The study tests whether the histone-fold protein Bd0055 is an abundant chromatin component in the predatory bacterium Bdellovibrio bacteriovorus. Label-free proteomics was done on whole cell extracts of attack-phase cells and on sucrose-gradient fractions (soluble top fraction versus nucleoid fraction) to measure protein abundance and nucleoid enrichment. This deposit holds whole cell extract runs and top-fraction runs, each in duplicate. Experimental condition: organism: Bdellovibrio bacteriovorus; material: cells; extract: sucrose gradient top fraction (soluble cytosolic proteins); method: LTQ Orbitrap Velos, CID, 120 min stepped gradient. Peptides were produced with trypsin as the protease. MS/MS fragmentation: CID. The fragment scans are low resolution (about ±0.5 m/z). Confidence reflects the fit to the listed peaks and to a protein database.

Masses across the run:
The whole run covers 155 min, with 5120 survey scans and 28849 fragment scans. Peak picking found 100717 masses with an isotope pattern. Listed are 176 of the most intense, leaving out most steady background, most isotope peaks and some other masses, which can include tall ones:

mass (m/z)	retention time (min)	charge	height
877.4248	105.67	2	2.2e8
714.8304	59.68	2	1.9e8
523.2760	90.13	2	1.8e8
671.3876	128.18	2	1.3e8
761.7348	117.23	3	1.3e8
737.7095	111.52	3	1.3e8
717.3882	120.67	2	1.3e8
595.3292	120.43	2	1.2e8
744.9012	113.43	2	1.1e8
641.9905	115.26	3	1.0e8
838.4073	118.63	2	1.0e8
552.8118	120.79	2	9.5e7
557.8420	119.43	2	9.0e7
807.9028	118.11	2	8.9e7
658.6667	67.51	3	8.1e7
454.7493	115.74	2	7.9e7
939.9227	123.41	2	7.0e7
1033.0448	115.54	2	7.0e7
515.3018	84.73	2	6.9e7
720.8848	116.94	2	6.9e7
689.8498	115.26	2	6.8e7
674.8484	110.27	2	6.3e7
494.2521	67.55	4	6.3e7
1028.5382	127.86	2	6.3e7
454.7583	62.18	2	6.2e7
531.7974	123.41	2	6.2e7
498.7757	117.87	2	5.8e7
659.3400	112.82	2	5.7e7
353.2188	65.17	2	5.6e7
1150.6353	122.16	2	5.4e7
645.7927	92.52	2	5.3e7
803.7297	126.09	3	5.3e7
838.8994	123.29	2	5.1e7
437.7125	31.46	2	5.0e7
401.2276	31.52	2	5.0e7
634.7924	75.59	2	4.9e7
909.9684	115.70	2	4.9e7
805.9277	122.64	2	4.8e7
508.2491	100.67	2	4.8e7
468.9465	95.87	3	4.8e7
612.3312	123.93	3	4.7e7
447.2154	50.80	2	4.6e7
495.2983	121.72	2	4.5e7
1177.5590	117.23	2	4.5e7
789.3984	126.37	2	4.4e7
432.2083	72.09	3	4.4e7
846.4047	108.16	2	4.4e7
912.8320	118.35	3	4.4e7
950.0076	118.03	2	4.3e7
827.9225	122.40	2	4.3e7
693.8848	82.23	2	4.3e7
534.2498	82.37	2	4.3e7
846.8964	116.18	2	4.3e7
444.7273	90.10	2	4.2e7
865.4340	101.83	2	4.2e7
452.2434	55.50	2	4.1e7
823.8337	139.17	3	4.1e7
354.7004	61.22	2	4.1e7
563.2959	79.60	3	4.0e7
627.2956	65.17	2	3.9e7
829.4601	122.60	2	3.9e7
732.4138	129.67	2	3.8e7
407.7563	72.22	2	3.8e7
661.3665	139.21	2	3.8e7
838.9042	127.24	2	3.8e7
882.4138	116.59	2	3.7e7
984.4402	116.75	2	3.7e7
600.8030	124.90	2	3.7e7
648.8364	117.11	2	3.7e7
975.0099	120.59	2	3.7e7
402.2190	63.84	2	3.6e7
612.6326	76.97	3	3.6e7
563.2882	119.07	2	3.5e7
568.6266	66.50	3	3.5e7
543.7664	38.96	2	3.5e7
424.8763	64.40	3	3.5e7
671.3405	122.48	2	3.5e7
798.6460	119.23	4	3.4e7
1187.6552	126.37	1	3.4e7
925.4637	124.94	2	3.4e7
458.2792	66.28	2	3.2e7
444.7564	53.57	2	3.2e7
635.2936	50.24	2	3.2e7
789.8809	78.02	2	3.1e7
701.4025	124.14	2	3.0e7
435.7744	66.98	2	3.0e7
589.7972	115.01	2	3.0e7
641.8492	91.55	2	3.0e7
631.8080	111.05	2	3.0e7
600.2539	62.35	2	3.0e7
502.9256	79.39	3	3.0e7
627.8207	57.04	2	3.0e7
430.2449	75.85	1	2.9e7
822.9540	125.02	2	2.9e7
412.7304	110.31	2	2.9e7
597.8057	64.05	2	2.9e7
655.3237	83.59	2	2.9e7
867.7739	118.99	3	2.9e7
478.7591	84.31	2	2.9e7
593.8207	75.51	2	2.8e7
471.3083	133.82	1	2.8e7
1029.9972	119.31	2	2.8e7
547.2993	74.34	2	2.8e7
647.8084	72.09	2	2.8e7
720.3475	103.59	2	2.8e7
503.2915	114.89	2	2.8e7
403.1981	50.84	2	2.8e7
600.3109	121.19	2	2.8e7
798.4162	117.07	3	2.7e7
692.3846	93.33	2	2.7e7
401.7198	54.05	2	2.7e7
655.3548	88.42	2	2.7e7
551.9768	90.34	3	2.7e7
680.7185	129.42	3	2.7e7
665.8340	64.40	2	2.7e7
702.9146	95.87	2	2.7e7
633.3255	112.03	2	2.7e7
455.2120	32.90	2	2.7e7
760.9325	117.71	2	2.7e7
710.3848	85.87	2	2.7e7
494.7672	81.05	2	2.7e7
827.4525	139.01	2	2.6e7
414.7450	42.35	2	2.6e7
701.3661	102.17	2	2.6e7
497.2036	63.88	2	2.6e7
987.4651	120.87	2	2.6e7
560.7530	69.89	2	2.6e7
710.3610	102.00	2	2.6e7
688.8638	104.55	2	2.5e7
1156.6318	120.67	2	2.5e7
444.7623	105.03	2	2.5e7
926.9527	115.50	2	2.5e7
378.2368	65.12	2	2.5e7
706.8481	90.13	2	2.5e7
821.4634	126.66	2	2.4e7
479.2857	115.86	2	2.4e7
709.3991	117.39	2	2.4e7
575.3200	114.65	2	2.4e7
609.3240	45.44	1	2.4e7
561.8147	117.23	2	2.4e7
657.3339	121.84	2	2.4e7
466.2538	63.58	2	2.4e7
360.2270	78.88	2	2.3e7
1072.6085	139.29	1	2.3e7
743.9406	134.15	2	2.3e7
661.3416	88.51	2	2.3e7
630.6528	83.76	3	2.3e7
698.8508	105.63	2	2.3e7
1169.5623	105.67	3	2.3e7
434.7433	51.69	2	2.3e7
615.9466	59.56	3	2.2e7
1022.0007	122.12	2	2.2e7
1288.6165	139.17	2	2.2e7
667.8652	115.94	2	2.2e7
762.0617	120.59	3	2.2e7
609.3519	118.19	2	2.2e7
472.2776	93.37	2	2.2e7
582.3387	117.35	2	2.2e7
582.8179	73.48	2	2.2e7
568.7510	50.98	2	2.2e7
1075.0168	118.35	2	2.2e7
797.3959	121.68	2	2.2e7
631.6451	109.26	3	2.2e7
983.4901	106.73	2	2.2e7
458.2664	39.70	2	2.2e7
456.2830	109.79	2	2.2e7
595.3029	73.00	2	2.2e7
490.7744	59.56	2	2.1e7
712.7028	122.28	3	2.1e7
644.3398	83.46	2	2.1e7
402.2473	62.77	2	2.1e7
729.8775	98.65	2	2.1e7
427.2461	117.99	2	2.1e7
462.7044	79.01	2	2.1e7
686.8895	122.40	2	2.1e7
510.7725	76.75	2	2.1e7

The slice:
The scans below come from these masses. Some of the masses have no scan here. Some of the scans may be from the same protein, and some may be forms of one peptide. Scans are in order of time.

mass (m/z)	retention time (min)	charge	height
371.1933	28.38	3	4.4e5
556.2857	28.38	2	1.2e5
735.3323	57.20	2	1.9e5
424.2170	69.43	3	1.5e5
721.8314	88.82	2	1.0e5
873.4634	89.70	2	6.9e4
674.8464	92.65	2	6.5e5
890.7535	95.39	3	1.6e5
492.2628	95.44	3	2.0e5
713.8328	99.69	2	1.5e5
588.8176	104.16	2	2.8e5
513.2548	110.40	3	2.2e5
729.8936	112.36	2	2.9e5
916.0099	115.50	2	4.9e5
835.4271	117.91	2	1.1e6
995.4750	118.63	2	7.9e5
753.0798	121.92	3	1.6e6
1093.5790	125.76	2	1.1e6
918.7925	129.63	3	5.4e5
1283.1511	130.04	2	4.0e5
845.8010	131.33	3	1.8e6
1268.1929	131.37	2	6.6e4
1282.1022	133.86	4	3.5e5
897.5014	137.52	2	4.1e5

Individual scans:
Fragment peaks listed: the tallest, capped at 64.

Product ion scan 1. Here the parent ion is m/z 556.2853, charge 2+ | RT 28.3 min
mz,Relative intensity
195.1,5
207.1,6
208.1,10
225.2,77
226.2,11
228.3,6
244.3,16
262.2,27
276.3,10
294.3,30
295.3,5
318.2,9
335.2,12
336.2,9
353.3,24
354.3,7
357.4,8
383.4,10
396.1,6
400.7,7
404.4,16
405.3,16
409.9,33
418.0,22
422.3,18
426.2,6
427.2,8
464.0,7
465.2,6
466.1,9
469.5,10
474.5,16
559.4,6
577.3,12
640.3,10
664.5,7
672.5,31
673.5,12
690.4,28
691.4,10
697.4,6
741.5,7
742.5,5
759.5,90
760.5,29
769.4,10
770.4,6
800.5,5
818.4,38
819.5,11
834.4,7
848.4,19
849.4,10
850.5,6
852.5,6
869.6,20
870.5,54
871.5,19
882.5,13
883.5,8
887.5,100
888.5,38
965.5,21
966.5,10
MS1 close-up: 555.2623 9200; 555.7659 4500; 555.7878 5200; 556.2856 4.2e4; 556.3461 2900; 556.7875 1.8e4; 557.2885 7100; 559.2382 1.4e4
Top candidate: SHQSHLQFK (prob. 0.99)
Source protein: histidine kinase (asgA, Q6MI65)
Labelled peaks: 207.1 b2-H2O; 225.2 b2; 276.3 y2-H2O; 294.3 y2; 335.2 b3-H2O; 353.3 b3; 354.3 b3 isotope; 404.4 y3-H2O; 405.3 y3-NH3; 409.9 b7++; 422.3 y3; 559.4 b5-H2O; 577.3 b5; 672.5 y5; 673.5 y5 isotope; 690.4 b6; 691.4 b6 isotope; 741.5 y6-H2O; 759.5 y6; 760.5 y6 isotope; 800.5 b7-H2O; 818.4 b7; 819.5 b7 isotope; 869.6 y7-H2O; 870.5 y7-NH3; 871.5 y7-NH3 isotope; 887.5 y7; 888.5 y7 isotope; 965.5 b8; 966.5 b8 isotope

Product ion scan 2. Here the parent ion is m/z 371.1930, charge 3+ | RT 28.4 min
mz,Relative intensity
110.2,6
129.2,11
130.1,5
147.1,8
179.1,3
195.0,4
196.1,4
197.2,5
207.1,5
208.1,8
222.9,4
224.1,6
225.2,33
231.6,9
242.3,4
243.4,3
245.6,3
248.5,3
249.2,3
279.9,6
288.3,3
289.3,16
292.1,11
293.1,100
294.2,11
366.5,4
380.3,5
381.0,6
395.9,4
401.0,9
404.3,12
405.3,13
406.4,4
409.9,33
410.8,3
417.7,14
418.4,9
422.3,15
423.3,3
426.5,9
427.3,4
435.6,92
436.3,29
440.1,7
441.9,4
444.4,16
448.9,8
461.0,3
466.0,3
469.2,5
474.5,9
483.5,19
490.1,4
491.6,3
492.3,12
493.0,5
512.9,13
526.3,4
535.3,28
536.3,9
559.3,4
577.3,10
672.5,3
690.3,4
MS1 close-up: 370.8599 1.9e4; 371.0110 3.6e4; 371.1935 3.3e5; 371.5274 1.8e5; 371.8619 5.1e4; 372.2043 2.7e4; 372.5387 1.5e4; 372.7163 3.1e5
Same neutral mass as scan 1, in a different charge state and at about the same time. Shared peaks include scan 1's b2, b5, b6, b7++, y2, y3 and y5.
Top candidate: SHQSHLQFK (prob. 0.99)
Source protein: histidine kinase (asgA, Q6MI65)
Labelled peaks: 110.2 imm H; 129.2 y1-H2O; 147.1 y1; 197.2 a2; 207.1 b2-H2O; 225.2 b2; 289.3 b5++; 294.2 y2; 380.3 y6++; 404.3 y3-H2O; 405.3 y3-NH3; 406.4 y3-NH3 isotope; 409.9 b7++; 422.3 y3; 423.3 y3 isotope; 444.4 y7++; 474.5 b8-H2O++; 483.5 b8++; 512.9 y8++; 535.3 y4; 536.3 y4 isotope; 559.3 b5-H2O; 577.3 b5; 672.5 y5; 690.3 b6

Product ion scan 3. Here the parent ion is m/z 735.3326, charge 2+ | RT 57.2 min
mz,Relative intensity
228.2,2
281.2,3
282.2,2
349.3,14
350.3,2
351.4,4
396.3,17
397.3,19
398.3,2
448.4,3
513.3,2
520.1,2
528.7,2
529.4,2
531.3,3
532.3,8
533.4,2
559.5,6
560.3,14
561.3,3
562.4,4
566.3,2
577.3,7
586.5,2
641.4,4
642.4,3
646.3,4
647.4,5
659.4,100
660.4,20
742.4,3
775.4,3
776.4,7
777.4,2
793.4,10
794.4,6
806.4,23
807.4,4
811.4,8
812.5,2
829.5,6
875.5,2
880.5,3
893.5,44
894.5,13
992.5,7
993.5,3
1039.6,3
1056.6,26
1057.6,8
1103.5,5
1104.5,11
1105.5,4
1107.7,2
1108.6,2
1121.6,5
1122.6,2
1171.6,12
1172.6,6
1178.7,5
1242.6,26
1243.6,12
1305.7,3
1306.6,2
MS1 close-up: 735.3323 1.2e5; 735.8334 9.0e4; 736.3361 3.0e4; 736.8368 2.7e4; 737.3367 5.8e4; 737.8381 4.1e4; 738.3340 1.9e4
Top candidate: QVADYSM(+15.99)PNVSDK (prob. 0.99)
Source protein: Capsular polysaccharide synthesis enzyme Cap5G (capG, Q6MME0)
Labelled peaks: 228.2 b2; 281.2 b3-H2O; 349.3 y3; 350.3 y3 isotope; 396.3 b4-H2O; 397.3 b4-NH3; 398.3 b4-NH3 isotope; 448.4 y4; 560.3 b5-NH3; 561.3 b5-NH3 isotope; 562.4 y5; 577.3 b5; 641.4 y6-H2O; 646.3 b6-H2O; 647.4 b6-NH3; 659.4 y6; 660.4 y6 isotope; 793.4 b7-H2O; 806.4 y7; 807.4 y7 isotope; 811.4 b7; 812.5 b7 isotope; 875.5 y8-H2O; 880.5 a8; 893.5 y8; 894.5 y8 isotope; 1039.6 y9-NH3; 1056.6 y9; 1057.6 y9 isotope; 1103.5 b10-H2O; 1104.5 b10-NH3; 1105.5 b10-NH3 isotope; 1121.6 b10; 1122.6 b10 isotope; 1171.6 y10; 1172.6 y10 isotope; 1242.6 y11; 1243.6 y11 isotope; 1305.7 b12-H2O

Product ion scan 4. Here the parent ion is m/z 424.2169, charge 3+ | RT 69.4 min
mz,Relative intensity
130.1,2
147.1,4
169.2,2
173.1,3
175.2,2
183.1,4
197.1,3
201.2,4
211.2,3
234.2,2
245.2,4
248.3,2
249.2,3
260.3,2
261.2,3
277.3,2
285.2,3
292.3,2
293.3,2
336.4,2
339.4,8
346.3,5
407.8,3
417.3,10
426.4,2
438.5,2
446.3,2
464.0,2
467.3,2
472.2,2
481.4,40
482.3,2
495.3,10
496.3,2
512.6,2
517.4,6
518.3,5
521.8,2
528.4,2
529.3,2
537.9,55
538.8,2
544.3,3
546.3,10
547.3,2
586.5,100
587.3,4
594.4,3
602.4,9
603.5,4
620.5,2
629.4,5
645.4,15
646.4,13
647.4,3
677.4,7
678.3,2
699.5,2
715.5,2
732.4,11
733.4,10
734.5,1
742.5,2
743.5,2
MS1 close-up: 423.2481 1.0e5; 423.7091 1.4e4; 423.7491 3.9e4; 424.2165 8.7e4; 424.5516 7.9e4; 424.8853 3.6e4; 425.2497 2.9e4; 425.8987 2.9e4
Top candidate: VPIFHMEAGNR (prob. 0.99)
Source protein: Capsular polysaccharide synthesis enzyme Cap5G (capG, Q6MME0)
Labelled peaks: 197.1 b2; 339.4 y6++; 346.3 y3; 407.8 y7++; 417.3 y4; 481.4 y8++; 537.9 y9++; 546.3 y5; 547.3 y5 isotope; 586.5 y10++; 594.4 b5; 677.4 y6; 678.3 y6 isotope

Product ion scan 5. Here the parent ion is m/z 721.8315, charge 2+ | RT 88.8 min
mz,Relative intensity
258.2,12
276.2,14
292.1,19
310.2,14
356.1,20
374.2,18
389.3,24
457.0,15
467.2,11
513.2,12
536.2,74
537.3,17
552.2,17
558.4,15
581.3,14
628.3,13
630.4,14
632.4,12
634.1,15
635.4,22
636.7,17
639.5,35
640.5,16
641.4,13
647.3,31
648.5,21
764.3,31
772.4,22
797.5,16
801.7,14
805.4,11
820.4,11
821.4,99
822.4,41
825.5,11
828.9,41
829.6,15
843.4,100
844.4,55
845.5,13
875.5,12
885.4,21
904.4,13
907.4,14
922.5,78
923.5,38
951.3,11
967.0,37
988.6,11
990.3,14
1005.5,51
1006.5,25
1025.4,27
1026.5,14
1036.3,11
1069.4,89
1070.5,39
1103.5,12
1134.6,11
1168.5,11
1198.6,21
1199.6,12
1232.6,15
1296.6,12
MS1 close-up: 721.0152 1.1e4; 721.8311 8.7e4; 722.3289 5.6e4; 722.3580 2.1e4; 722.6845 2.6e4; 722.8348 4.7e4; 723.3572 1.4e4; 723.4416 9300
Top candidate: M(+15.99)PEM(+15.99)TGVEFLEK (prob. 0.99)
Source protein: histidine kinase (asgA, Q6MI65)
Labelled peaks: 258.2 y2-H2O; 276.2 y2; 356.1 b3-H2O; 389.3 y3; 536.2 y4; 537.3 y4 isotope; 647.3 y5-H2O; 764.3 y6; 821.4 y7; 822.4 y7 isotope; 904.4 y8-H2O; 907.4 b8; 922.5 y8; 923.5 y8 isotope; 1036.3 b9-H2O; 1069.4 y9; 1070.5 y9 isotope; 1198.6 y10; 1199.6 y10 isotope; 1296.6 b11

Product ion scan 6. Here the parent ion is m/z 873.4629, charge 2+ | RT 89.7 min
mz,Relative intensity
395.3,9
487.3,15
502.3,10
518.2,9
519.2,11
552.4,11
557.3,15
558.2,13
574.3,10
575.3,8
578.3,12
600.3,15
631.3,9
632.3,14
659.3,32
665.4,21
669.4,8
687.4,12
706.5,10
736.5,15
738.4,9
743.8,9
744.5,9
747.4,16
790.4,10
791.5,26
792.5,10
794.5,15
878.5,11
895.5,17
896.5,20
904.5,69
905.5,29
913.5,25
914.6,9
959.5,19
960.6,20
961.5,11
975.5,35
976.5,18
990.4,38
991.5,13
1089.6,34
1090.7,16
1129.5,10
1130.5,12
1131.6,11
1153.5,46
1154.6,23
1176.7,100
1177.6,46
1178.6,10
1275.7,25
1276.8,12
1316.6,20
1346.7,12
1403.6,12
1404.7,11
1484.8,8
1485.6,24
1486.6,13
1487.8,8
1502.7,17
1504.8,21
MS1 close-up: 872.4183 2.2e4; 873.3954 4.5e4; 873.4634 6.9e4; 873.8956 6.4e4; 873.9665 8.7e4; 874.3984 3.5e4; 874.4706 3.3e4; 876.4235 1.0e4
Top candidate: LQGTAVSNAAPASGNFLK (prob. 0.99)
Source protein: Cell wall surface anchor family protein (Bd3266, Q6MIA1)
Labelled peaks: 552.4 b6-H2O; 578.3 y5; 665.4 y6; 736.5 y7; 895.5 b10-H2O; 896.5 b10-NH3; 904.5 y9; 905.5 y9 isotope; 913.5 b10; 914.6 b10 isotope; 975.5 y10; 976.5 y10 isotope; 1089.6 y11; 1090.7 y11 isotope; 1176.7 y12; 1177.6 y12 isotope; 1275.7 y13; 1276.8 y13 isotope; 1346.7 y14; 1504.8 y16

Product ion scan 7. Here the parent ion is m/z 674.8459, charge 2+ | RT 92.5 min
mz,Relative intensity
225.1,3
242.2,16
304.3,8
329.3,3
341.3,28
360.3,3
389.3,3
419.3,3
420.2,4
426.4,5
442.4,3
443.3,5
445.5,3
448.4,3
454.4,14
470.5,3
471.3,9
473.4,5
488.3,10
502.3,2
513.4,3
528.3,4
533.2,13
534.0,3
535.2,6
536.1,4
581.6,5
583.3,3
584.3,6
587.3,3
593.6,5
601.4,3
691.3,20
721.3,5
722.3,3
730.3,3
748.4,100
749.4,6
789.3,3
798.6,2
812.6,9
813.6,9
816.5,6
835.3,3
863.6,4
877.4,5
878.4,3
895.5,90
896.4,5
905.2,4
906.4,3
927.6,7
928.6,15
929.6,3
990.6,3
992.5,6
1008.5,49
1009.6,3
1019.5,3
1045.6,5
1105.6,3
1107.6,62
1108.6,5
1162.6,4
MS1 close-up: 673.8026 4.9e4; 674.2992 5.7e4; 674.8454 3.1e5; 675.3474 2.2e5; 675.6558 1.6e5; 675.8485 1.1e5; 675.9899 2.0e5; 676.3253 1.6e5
Top candidate: IQVLFGSANDER (prob. 0.99)
Source protein: Phosphoribosylaminoimidazole carboxylase catalytic subunit (purE, Q6MIY6)
Labelled peaks: 225.1 b2-NH3; 242.2 b2; 304.3 y2; 341.3 b3; 419.3 y3; 454.4 b4; 533.2 y4; 583.3 b5-H2O; 584.3 b5-NH3; 587.3 y5-NH3; 601.4 b5; 691.3 y6; 730.3 y7-H2O; 748.4 y7; 749.4 y7 isotope; 816.5 b8; 877.4 y8-H2O; 895.5 y8; 896.4 y8 isotope; 1008.5 y9; 1009.6 y9 isotope; 1045.6 b10; 1107.6 y10; 1108.6 y10 isotope

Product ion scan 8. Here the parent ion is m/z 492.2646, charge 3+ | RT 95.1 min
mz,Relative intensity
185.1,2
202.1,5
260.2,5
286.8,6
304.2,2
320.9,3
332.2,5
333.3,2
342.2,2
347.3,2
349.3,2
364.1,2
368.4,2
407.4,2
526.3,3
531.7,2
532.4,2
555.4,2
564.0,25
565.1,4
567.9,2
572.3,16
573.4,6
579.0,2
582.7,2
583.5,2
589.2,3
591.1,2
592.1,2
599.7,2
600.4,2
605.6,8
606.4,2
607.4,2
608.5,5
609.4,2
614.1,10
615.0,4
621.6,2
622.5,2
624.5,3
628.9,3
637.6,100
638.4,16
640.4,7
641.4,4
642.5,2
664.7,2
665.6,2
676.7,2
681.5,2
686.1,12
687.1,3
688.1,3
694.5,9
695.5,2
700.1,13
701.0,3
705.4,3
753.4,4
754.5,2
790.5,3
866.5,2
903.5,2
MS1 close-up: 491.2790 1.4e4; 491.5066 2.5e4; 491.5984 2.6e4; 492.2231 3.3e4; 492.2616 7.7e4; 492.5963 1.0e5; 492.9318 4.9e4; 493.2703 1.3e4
Top candidate: SNFM(+15.99)ILINHELK (prob. 0.99)
Source protein: histidine kinase (asgA, Q6MI65)
Labelled peaks: 202.1 b2; 260.2 y2; 332.2 b3-NH3; 526.3 y4; 564.0 y9++; 608.5 b10++; 637.6 y10++; 640.4 y5; 641.4 y5 isotope; 686.1 y11-NH3++; 694.5 y11++; 705.4 b6-NH3; 753.4 y6; 754.5 y6 isotope; 866.5 y7

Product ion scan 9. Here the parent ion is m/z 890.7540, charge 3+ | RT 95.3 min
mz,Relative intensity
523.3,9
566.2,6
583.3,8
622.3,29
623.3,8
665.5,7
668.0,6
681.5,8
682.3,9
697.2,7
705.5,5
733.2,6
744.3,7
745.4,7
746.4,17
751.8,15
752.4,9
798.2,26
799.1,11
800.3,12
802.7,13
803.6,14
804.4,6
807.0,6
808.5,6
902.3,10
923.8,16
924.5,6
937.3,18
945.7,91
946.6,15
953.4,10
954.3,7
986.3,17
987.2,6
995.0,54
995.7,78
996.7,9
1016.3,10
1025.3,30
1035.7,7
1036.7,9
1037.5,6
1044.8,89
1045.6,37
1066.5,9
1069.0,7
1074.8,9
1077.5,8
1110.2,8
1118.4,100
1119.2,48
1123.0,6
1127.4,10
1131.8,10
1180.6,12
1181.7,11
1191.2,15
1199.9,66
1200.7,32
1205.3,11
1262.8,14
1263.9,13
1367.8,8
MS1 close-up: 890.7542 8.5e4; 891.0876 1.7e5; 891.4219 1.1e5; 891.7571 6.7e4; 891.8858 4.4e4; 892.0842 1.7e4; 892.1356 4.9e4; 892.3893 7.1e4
Top candidate: SGQYFVVSAHREENIESDVNFDK (prob. 0.99)
Source protein: Capsular polysaccharide synthesis enzyme Cap5G (capG, Q6MME0)
Labelled peaks: 523.3 y4; 566.2 b5-NH3; 583.3 b5; 622.3 y5; 623.3 y5 isotope; 681.5 b12++; 682.3 b6; 798.2 y13++; 800.3 y20+++; 902.3 y15++; 945.7 y16++; 953.4 y8; 954.3 y8 isotope; 995.0 y17++; 1025.3 b18++; 1044.8 y18++; 1066.5 y9; 1074.8 b19++; 1118.4 y19++; 1131.8 b20++; 1180.6 y10; 1181.7 y10 isotope; 1199.9 y20++; 1205.3 b21++; 1262.8 b22++

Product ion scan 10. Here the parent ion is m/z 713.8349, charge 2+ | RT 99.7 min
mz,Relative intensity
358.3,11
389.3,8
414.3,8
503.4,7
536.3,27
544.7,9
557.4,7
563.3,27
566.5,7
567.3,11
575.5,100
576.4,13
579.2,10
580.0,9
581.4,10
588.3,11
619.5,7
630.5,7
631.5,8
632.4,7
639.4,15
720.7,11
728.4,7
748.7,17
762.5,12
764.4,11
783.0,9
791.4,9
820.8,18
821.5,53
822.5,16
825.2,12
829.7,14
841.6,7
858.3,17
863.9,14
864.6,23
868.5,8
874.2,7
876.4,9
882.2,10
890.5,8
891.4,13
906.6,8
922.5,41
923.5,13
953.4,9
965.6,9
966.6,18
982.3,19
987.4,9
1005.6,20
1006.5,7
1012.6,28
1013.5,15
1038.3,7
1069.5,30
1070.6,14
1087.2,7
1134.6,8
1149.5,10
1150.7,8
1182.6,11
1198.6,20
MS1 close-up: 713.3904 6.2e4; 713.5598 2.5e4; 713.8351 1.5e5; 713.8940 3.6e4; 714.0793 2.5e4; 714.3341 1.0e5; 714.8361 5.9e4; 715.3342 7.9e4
Against scan 5, this peptide measures about 15.99 Da lighter. The peaks in common include that scan's y3, y4, y6, y7, y8, y9 and y10. Moved by the same mass: that scan's b8 to 891.4.
Top candidate: MPEM(+15.99)TGVEFLEK (prob. 0.95)
Source protein: histidine kinase (asgA, Q6MI65)
Labelled peaks: 358.3 b3; 389.3 y3; 536.3 y4; 762.5 b7; 764.4 y6; 821.5 y7; 822.5 y7 isotope; 891.4 b8; 922.5 y8; 923.5 y8 isotope; 1069.5 y9; 1070.6 y9 isotope; 1198.6 y10

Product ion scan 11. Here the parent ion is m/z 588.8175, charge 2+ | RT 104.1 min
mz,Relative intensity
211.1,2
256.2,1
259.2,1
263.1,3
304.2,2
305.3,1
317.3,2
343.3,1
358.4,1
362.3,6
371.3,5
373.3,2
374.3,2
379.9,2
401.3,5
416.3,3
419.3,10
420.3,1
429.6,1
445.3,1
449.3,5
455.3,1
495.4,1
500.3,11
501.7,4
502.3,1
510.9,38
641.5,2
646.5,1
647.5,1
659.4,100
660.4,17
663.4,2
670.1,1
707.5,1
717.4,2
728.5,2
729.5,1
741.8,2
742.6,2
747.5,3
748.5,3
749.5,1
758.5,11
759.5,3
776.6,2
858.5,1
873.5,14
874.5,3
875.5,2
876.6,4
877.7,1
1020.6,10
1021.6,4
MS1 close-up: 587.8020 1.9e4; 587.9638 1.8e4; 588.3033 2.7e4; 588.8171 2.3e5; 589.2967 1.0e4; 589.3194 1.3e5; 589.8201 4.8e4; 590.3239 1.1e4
Top candidate: GVFDVPIGSGTK (prob. 0.99)
Source protein: Cell wall surface anchor family protein (Bd3266, Q6MIA1)
Labelled peaks: 304.2 b3; 401.3 b4-H2O; 419.3 b4; 420.3 b4 isotope; 449.3 y5; 500.3 b5-H2O; 510.9 y10++; 641.5 y7-H2O; 659.4 y7; 660.4 y7 isotope; 728.5 b7; 729.5 b7 isotope; 758.5 y8; 759.5 y8 isotope; 873.5 y9; 874.5 y9 isotope; 1020.6 y10; 1021.6 y10 isotope

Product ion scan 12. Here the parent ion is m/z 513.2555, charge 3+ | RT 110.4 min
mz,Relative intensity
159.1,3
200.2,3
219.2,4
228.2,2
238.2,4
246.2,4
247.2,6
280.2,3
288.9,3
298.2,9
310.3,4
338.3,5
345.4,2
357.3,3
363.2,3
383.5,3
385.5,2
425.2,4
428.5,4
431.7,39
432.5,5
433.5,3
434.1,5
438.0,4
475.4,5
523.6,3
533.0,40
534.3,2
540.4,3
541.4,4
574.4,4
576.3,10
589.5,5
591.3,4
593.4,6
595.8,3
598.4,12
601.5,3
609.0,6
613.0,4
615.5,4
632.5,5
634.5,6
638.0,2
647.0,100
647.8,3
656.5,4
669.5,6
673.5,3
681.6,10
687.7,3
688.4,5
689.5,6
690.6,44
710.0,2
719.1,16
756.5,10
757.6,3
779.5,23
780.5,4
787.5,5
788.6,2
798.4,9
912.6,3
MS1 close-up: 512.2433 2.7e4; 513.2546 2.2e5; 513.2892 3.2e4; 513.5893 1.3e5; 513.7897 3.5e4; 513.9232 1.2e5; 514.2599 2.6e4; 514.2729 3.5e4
Top candidate: TGSPMFEVLTHYR (prob. 0.99)
Source protein: Capsular polysaccharide synthesis enzyme Cap5G (capG, Q6MME0)
Labelled peaks: 159.1 b2; 228.2 b3-H2O; 246.2 b3; 338.3 y2; 431.7 y10+++; 475.4 y3; 533.0 y8++; 576.3 y4; 598.4 y9++; 647.0 y10++; 681.6 y11-H2O++; 689.5 y5; 690.6 y11++; 719.1 y12++

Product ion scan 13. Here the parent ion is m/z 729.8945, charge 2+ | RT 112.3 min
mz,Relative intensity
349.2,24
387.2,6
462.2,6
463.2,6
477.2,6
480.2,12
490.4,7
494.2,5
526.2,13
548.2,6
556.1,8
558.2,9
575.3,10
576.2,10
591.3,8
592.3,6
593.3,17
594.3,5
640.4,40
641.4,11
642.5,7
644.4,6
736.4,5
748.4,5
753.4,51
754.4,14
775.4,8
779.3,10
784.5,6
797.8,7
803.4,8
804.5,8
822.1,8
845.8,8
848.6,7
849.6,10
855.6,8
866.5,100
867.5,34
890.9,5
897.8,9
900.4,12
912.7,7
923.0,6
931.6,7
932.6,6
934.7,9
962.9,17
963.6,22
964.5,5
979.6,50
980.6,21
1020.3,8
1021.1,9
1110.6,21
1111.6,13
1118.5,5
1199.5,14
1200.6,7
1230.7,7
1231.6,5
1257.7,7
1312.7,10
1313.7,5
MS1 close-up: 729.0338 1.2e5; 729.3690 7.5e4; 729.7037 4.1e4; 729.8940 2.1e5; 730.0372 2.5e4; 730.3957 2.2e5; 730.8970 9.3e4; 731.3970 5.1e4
Against scan 8, the neutral mass is about 16.00 Da lighter. Recurring here: that scan's y4, y5, y6 and y7. Shifted by that mass, divided by the ion's charge: that scan's y9++ to 556.1.
Top candidate: SNFMILINHELK (prob. 0.99)
Source protein: histidine kinase (asgA, Q6MI65)
Labelled peaks: 349.2 b3; 462.2 b4-H2O; 480.2 b4; 490.4 y8++; 526.2 y4; 556.1 y9++; 575.3 b5-H2O; 576.2 b5-NH3; 593.3 b5; 594.3 b5 isotope; 640.4 y5; 641.4 y5 isotope; 736.4 y6-NH3; 753.4 y6; 754.4 y6 isotope; 848.6 y7-H2O; 866.5 y7; 867.5 y7 isotope; 979.6 y8; 980.6 y8 isotope; 1110.6 y9; 1111.6 y9 isotope; 1199.5 b10; 1200.6 b10 isotope; 1257.7 y10; 1312.7 b11; 1313.7 b11 isotope

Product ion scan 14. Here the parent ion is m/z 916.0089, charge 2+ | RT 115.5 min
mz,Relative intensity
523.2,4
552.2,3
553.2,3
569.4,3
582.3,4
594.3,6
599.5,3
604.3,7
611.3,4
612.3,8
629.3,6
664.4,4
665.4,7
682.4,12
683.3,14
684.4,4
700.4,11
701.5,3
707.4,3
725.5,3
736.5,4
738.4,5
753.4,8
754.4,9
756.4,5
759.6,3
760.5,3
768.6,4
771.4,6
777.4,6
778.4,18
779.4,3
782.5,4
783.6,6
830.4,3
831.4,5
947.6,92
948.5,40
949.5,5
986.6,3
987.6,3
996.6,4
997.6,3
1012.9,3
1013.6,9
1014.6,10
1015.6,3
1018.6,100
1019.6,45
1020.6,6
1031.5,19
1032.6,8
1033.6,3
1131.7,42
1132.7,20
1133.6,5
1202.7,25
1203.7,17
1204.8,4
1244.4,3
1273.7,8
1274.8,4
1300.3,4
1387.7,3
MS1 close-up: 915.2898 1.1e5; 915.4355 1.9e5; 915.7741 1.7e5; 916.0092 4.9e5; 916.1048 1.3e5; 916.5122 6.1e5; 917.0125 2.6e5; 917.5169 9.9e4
Top candidate: LTAASNAAIAFPVTTVAGR (prob. 0.99)
Source protein: Cell wall surface anchor family protein (Bd3266, Q6MIA1)
Labelled peaks: 604.3 y6; 611.3 b7-H2O; 612.3 b7-NH3; 629.3 b7; 682.4 b8-H2O; 683.3 b8-NH3; 684.4 b8-NH3 isotope; 700.4 b8; 701.5 b8 isotope; 782.5 y8-H2O; 947.6 y9; 948.5 y9 isotope; 1013.6 b11-H2O; 1014.6 b11-NH3; 1015.6 b11-NH3 isotope; 1018.6 y10; 1019.6 y10 isotope; 1031.5 b11; 1032.6 b11 isotope; 1131.7 y11; 1132.7 y11 isotope; 1202.7 y12; 1203.7 y12 isotope; 1273.7 y13; 1274.8 y13 isotope; 1387.7 y14

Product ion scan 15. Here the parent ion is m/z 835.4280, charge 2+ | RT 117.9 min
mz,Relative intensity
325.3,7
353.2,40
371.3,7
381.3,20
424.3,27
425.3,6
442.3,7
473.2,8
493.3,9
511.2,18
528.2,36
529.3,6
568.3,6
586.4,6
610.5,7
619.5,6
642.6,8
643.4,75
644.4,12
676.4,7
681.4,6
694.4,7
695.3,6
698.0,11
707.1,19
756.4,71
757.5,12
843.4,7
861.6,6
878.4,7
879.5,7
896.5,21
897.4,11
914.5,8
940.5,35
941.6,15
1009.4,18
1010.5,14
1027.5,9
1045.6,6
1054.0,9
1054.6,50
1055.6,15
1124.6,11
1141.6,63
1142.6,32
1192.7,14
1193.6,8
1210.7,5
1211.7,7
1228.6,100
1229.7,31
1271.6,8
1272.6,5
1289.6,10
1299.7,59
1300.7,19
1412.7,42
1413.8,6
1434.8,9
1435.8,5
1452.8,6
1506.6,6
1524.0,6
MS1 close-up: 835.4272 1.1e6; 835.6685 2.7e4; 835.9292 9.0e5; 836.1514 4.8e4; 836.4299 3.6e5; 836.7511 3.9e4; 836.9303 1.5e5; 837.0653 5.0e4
Top candidate: EQLASSNLALDFYAK (prob. 0.99)
Source protein: Phosphoribosylaminoimidazole carboxylase catalytic subunit (purE, Q6MIY6)
Labelled peaks: 353.2 b3-H2O; 371.3 b3; 381.3 y3; 424.3 b4-H2O; 442.3 b4; 511.2 b5-H2O or y4-NH3; 528.2 y4; 529.3 b5; 643.4 y5; 644.4 y5 isotope; 698.0 y13-H2O++; 707.1 y13++; 756.4 y6; 757.5 y6 isotope; 843.4 b8; 896.5 b9-H2O; 914.5 b9; 940.5 y8; 941.6 y8 isotope; 1027.5 b10; 1054.6 y9; 1055.6 y9 isotope; 1124.6 b11-H2O or y10-NH3; 1141.6 y10; 1210.7 y11-H2O; 1211.7 y11-NH3; 1228.6 y11; 1229.7 y11 isotope; 1271.6 b12-H2O; 1289.6 b12; 1299.7 y12; 1300.7 y12 isotope; 1412.7 y13; 1413.8 y13 isotope; 1434.8 b13-H2O; 1452.8 b13; 1506.6 b14-NH3

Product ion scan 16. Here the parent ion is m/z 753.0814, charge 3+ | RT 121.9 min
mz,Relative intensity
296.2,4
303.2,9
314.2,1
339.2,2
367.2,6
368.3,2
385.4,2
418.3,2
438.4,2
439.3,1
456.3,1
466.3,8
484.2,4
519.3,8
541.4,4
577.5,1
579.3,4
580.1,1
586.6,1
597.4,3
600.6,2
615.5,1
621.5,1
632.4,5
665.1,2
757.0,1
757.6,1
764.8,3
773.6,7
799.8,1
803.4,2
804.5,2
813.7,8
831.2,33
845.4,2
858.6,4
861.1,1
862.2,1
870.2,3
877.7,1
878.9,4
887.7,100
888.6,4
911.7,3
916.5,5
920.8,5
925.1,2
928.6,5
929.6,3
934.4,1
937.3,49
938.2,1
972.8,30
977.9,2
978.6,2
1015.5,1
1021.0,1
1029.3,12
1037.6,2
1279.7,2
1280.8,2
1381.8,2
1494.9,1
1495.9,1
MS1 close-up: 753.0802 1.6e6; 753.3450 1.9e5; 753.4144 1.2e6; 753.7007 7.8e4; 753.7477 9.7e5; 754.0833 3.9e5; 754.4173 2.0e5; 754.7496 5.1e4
Top candidate: EALAVLDEHPGPVALIITDQR (prob. 0.99)
Source protein: histidine kinase (asgA, Q6MI65)
Labelled peaks: 296.2 b3-H2O; 303.2 y2; 367.2 b4-H2O; 368.3 b4-H2O isotope; 466.3 b5-H2O; 484.2 b5; 519.3 y4; 597.4 b6; 632.4 y5; 773.6 y14++; 804.5 b16-H2O++; 813.7 b16++; 831.2 y15++; 858.6 y7; 870.2 b17++; 887.7 y16++; 920.8 b18++; 937.3 y17++; 972.8 y18++; 978.6 b9; 1029.3 y19++; 1279.7 y12; 1280.8 y12 isotope

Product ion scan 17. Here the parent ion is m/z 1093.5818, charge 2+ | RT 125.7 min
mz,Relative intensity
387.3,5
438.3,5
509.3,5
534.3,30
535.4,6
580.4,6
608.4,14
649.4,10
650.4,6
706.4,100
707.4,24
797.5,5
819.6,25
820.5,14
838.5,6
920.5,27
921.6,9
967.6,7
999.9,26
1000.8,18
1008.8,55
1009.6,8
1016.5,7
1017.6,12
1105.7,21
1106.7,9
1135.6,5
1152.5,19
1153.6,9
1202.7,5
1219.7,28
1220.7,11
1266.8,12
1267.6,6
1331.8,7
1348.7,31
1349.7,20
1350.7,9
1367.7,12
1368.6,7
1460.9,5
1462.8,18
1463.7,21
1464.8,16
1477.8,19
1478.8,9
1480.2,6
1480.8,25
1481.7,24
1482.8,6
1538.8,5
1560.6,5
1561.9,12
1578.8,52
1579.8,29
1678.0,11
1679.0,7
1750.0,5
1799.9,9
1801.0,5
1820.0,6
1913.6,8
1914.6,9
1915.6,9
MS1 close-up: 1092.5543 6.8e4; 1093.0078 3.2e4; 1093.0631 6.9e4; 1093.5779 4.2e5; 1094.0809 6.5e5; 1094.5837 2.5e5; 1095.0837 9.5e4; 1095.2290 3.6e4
Top candidate: GIPVAAVTEENANTIGDFLVR (prob. 0.50) or GIPVAAVTEENANTIGDFIVR (prob. 0.50)
I/L variants: identical fragment masses.
Source protein: Phosphoribosylaminoimidazole carboxylase catalytic subunit (purE, Q6MIY6)
Labelled peaks (first sequence): 387.3 y3; 438.3 b5; 509.3 b6; 534.3 y4; 535.4 y4 isotope; 580.4 a7; 608.4 b7; 649.4 y5; 706.4 y6; 707.4 y6 isotope; 819.6 y7; 838.5 b9; 920.5 y8; 921.6 y8 isotope; 967.6 b10; 1008.8 y19++; 1016.5 y9-H2O; 1017.6 y9-NH3; 1105.7 y10; 1106.7 y10 isotope; 1135.6 b12-NH3; 1152.5 b12; 1153.6 b12 isotope; 1202.7 y11-NH3; 1219.7 y11; 1220.7 y11 isotope; 1266.8 b13; 1267.6 b13 isotope; 1331.8 y12-NH3; 1348.7 y12; 1367.7 b14; 1368.6 b14 isotope; 1460.9 y13-NH3; 1462.8 b15-H2O; 1463.7 b15-NH3; 1464.8 b15-NH3 isotope; 1477.8 y13; 1478.8 y13 isotope; 1480.8 b15; 1481.7 b15 isotope; 1561.9 y14-NH3; 1578.8 y14; 1579.8 y14 isotope; 1678.0 y15; 1679.0 y15 isotope; 1799.9 b18; 1801.0 b18 isotope; 1820.0 y17

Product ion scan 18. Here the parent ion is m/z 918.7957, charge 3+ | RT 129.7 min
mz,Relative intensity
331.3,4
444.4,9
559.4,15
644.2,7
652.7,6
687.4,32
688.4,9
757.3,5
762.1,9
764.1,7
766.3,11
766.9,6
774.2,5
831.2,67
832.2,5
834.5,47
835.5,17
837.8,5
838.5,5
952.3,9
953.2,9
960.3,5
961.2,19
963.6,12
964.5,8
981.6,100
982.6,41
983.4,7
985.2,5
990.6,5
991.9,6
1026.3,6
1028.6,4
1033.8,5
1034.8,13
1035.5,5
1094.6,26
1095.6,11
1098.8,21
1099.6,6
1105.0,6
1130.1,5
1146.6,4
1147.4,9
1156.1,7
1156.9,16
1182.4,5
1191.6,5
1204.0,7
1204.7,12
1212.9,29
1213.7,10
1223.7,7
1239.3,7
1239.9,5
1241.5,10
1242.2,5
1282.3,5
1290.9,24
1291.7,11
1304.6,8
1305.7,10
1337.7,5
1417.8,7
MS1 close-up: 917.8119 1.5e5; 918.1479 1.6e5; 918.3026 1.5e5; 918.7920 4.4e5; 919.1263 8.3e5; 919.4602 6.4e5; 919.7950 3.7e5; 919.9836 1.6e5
Top candidate: IVHTGQNYDFELNEIFFQDLGVR (prob. 0.99)
Source protein: Capsular polysaccharide synthesis enzyme Cap5G (capG, Q6MME0)
Labelled peaks: 331.3 y3; 444.4 y4; 559.4 y5; 687.4 y6; 688.4 y6 isotope; 766.3 b13++; 831.2 b14++; 834.5 y7; 835.5 y7 isotope; 961.2 b16++; 963.6 y8-H2O; 981.6 y8; 982.6 y8 isotope; 1028.6 b9; 1034.8 b17++; 1094.6 y9; 1095.6 y9 isotope; 1098.8 b18++; 1156.1 b19++; 1212.9 b20++; 1223.7 y10; 1241.5 b21++; 1290.9 b22++; 1304.6 b11; 1337.7 y11; 1417.8 b12

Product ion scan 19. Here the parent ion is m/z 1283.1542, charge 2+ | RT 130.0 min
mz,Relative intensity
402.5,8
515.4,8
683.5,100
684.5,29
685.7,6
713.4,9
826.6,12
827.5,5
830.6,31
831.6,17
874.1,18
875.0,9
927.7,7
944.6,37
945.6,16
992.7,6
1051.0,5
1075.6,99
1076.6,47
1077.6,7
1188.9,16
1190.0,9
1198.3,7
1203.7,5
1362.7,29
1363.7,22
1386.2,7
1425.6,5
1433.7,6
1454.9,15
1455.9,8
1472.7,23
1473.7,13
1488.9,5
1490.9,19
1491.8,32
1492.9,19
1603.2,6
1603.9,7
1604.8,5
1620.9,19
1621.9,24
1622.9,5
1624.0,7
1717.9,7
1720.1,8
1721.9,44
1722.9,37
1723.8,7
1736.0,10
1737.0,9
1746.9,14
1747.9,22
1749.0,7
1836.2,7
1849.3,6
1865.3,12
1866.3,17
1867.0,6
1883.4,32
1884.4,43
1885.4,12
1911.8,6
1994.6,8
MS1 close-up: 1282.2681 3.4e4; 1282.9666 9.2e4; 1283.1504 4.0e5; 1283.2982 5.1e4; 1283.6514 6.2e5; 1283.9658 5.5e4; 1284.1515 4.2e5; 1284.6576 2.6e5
Top candidate: AVLSDSGTITEESSIMNFPALNIR (prob. 0.99)
Source protein: Capsular polysaccharide synthesis enzyme Cap5G (capG, Q6MME0)
Labelled peaks: 402.5 y3; 515.4 y4; 683.5 y6; 684.5 y6 isotope; 713.4 b8-H2O; 826.6 b9-H2O; 830.6 y7; 831.6 y7 isotope; 944.6 y8; 1075.6 y9; 1076.6 y9 isotope; 1188.9 y10; 1190.0 y10 isotope; 1198.3 y22++; 1203.7 b12; 1362.7 y12; 1363.7 y12 isotope; 1472.7 b15-H2O; 1473.7 b15-H2O isotope; 1490.9 b15; 1491.8 y13; 1492.9 y13 isotope; 1620.9 y14; 1621.9 b16; 1622.9 b16 isotope; 1717.9 b17-H2O; 1721.9 y15; 1722.9 y15 isotope; 1736.0 b17; 1737.0 b17 isotope

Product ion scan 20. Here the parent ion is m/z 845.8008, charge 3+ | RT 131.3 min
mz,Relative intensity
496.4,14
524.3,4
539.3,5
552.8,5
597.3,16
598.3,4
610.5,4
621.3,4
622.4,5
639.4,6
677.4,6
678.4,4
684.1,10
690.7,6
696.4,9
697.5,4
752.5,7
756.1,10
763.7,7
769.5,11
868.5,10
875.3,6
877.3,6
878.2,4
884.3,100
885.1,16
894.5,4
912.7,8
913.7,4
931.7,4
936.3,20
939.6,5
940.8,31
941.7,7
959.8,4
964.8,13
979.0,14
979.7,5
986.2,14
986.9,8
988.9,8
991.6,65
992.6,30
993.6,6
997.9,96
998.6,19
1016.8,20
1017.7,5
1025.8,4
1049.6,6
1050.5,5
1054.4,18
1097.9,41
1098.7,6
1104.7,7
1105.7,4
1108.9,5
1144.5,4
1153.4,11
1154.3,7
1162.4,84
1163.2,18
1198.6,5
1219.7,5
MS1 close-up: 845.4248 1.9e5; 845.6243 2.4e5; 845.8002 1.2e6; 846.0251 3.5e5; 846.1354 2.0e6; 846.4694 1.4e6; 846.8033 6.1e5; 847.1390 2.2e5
Top candidate: LVESLNLVAETFDIPVVVSTHPR (prob. 0.99)
Source protein: Capsular polysaccharide synthesis enzyme Cap5G (capG, Q6MME0)
Labelled peaks: 496.4 y9++; 524.3 b5-H2O; 597.3 y5; 598.3 y5 isotope; 610.5 y11++; 684.1 y12++; 696.4 y6; 697.5 y6 isotope; 769.5 b7; 868.5 b8; 884.3 y16++; 894.5 y8; 939.6 b9; 940.8 y17++; 991.6 y9; 992.6 y9 isotope; 997.9 y18++; 1054.4 y19++; 1097.9 y20++; 1104.7 y10; 1105.7 y10 isotope; 1162.4 y21++; 1219.7 y11

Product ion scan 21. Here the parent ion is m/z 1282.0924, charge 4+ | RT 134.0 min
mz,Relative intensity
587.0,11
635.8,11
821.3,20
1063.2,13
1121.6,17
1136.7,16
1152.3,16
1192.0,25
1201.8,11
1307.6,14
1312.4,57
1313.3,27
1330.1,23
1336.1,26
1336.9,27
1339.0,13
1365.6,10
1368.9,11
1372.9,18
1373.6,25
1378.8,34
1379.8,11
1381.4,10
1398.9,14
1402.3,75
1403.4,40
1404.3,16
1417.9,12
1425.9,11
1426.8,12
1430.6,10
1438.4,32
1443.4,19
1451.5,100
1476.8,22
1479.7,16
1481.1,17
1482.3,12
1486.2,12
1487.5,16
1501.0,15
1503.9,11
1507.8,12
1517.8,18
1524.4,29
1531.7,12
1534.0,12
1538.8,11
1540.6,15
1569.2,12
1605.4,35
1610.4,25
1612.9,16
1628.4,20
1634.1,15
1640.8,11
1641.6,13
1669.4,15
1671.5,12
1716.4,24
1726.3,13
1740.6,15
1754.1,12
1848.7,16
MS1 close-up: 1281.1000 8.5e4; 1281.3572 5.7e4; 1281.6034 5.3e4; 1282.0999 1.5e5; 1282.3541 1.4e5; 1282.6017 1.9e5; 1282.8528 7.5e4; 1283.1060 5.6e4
Top candidate: none found

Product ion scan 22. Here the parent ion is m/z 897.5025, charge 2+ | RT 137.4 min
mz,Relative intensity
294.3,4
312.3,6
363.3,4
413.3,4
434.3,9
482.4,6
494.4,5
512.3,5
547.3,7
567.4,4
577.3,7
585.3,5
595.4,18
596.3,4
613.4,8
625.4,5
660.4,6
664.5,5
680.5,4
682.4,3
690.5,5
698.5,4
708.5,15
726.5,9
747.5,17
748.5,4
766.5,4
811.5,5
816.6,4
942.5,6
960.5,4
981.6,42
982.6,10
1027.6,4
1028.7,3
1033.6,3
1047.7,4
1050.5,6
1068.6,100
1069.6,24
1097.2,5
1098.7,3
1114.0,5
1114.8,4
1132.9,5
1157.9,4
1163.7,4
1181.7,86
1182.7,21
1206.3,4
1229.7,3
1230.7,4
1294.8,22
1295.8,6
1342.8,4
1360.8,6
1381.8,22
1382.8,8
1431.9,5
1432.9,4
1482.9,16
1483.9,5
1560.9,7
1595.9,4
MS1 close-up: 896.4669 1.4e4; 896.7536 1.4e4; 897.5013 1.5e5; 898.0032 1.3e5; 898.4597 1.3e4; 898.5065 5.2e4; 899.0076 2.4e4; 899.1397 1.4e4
Top candidate: TPLTSILSFSSLLAESK (prob. 0.99)
Source protein: histidine kinase (asgA, Q6MI65)
Labelled peaks: 294.3 b3-H2O; 312.3 b3; 363.3 y3; 413.3 b4; 434.3 y4; 547.3 y5; 585.3 a6; 595.4 b6-H2O; 613.4 b6; 660.4 y6; 698.5 a7; 708.5 b7-H2O; 726.5 b7; 747.5 y7; 748.5 y7 isotope; 816.6 y8-H2O; 942.5 b9-H2O; 960.5 b9; 981.6 y9; 982.6 y9 isotope; 1047.7 b10; 1050.5 y10-H2O; 1068.6 y10; 1069.6 y10 isotope; 1163.7 y11-H2O; 1181.7 y11; 1182.7 y11 isotope; 1229.7 b12-H2O; 1294.8 y12; 1295.8 y12 isotope; 1342.8 b13-H2O; 1360.8 b13; 1381.8 y13; 1382.8 y13 isotope; 1431.9 b14; 1432.9 b14 isotope; 1482.9 y14; 1483.9 y14 isotope; 1560.9 b15; 1595.9 y15

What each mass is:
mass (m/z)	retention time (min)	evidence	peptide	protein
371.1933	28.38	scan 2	SHQSHLQFK	asgA
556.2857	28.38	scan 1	SHQSHLQFK	asgA
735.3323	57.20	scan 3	QVADYSM(+15.99)PNVSDK	capG
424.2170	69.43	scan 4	VPIFHMEAGNR	capG
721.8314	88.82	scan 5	M(+15.99)PEM(+15.99)TGVEFLEK	asgA
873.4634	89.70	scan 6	LQGTAVSNAAPASGNFLK	Cell wall surface anchor family protein (Q6MIA1)
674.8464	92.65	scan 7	IQVLFGSANDER	purE
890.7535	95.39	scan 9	SGQYFVVSAHREENIESDVNFDK	capG
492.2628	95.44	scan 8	SNFM(+15.99)ILINHELK	asgA
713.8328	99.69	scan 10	MPEM(+15.99)TGVEFLEK	asgA
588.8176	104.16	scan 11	GVFDVPIGSGTK	Cell wall surface anchor family protein (Q6MIA1)
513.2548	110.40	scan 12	TGSPMFEVLTHYR	capG
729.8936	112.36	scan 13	SNFMILINHELK	asgA
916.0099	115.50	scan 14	LTAASNAAIAFPVTTVAGR	Cell wall surface anchor family protein (Q6MIA1)
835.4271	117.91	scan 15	EQLASSNLALDFYAK	purE
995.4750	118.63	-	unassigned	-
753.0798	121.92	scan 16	EALAVLDEHPGPVALIITDQR	asgA
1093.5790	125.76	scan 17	GIPVAAVTEENANTIGDFLVR (I or L uncertain)	purE
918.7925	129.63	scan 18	IVHTGQNYDFELNEIFFQDLGVR	capG
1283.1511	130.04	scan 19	AVLSDSGTITEESSIMNFPALNIR	capG
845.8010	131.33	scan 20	LVESLNLVAETFDIPVVVSTHPR	capG
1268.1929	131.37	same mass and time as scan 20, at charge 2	LVESLNLVAETFDIPVVVSTHPR	capG
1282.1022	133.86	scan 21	unassigned	-
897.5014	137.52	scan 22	TPLTSILSFSSLLAESK	asgA

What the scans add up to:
- Scans 1, 2, 5, 8, 10, 13, 16 and 22: 5 peptides of histidine kinase (asgA, Q6MI65). These scans cover residues 81-113, 196-224 and 389-397 of its 412 residues.
- Scans 3, 4, 9, 12, 18, 19 and 20: 7 peptides of Capsular polysaccharide synthesis enzyme Cap5G (capG, Q6MME0). These scans cover residues 34-56, 112-122, 168-180, 196-241, 277-300 and 344-356 of its 375 residues.
- Scans 6, 11 and 14: 3 peptides of Cell wall surface anchor family protein (Bd3266, Q6MIA1). These scans cover residues 75-86, 267-284 and 450-468 of its 1567 residues.
- Scans 7, 15 and 17: 3 peptides of Phosphoribosylaminoimidazole carboxylase catalytic subunit (purE, Q6MIY6). These scans cover residues 3-14, 101-121 and 193-207 of its 237 residues.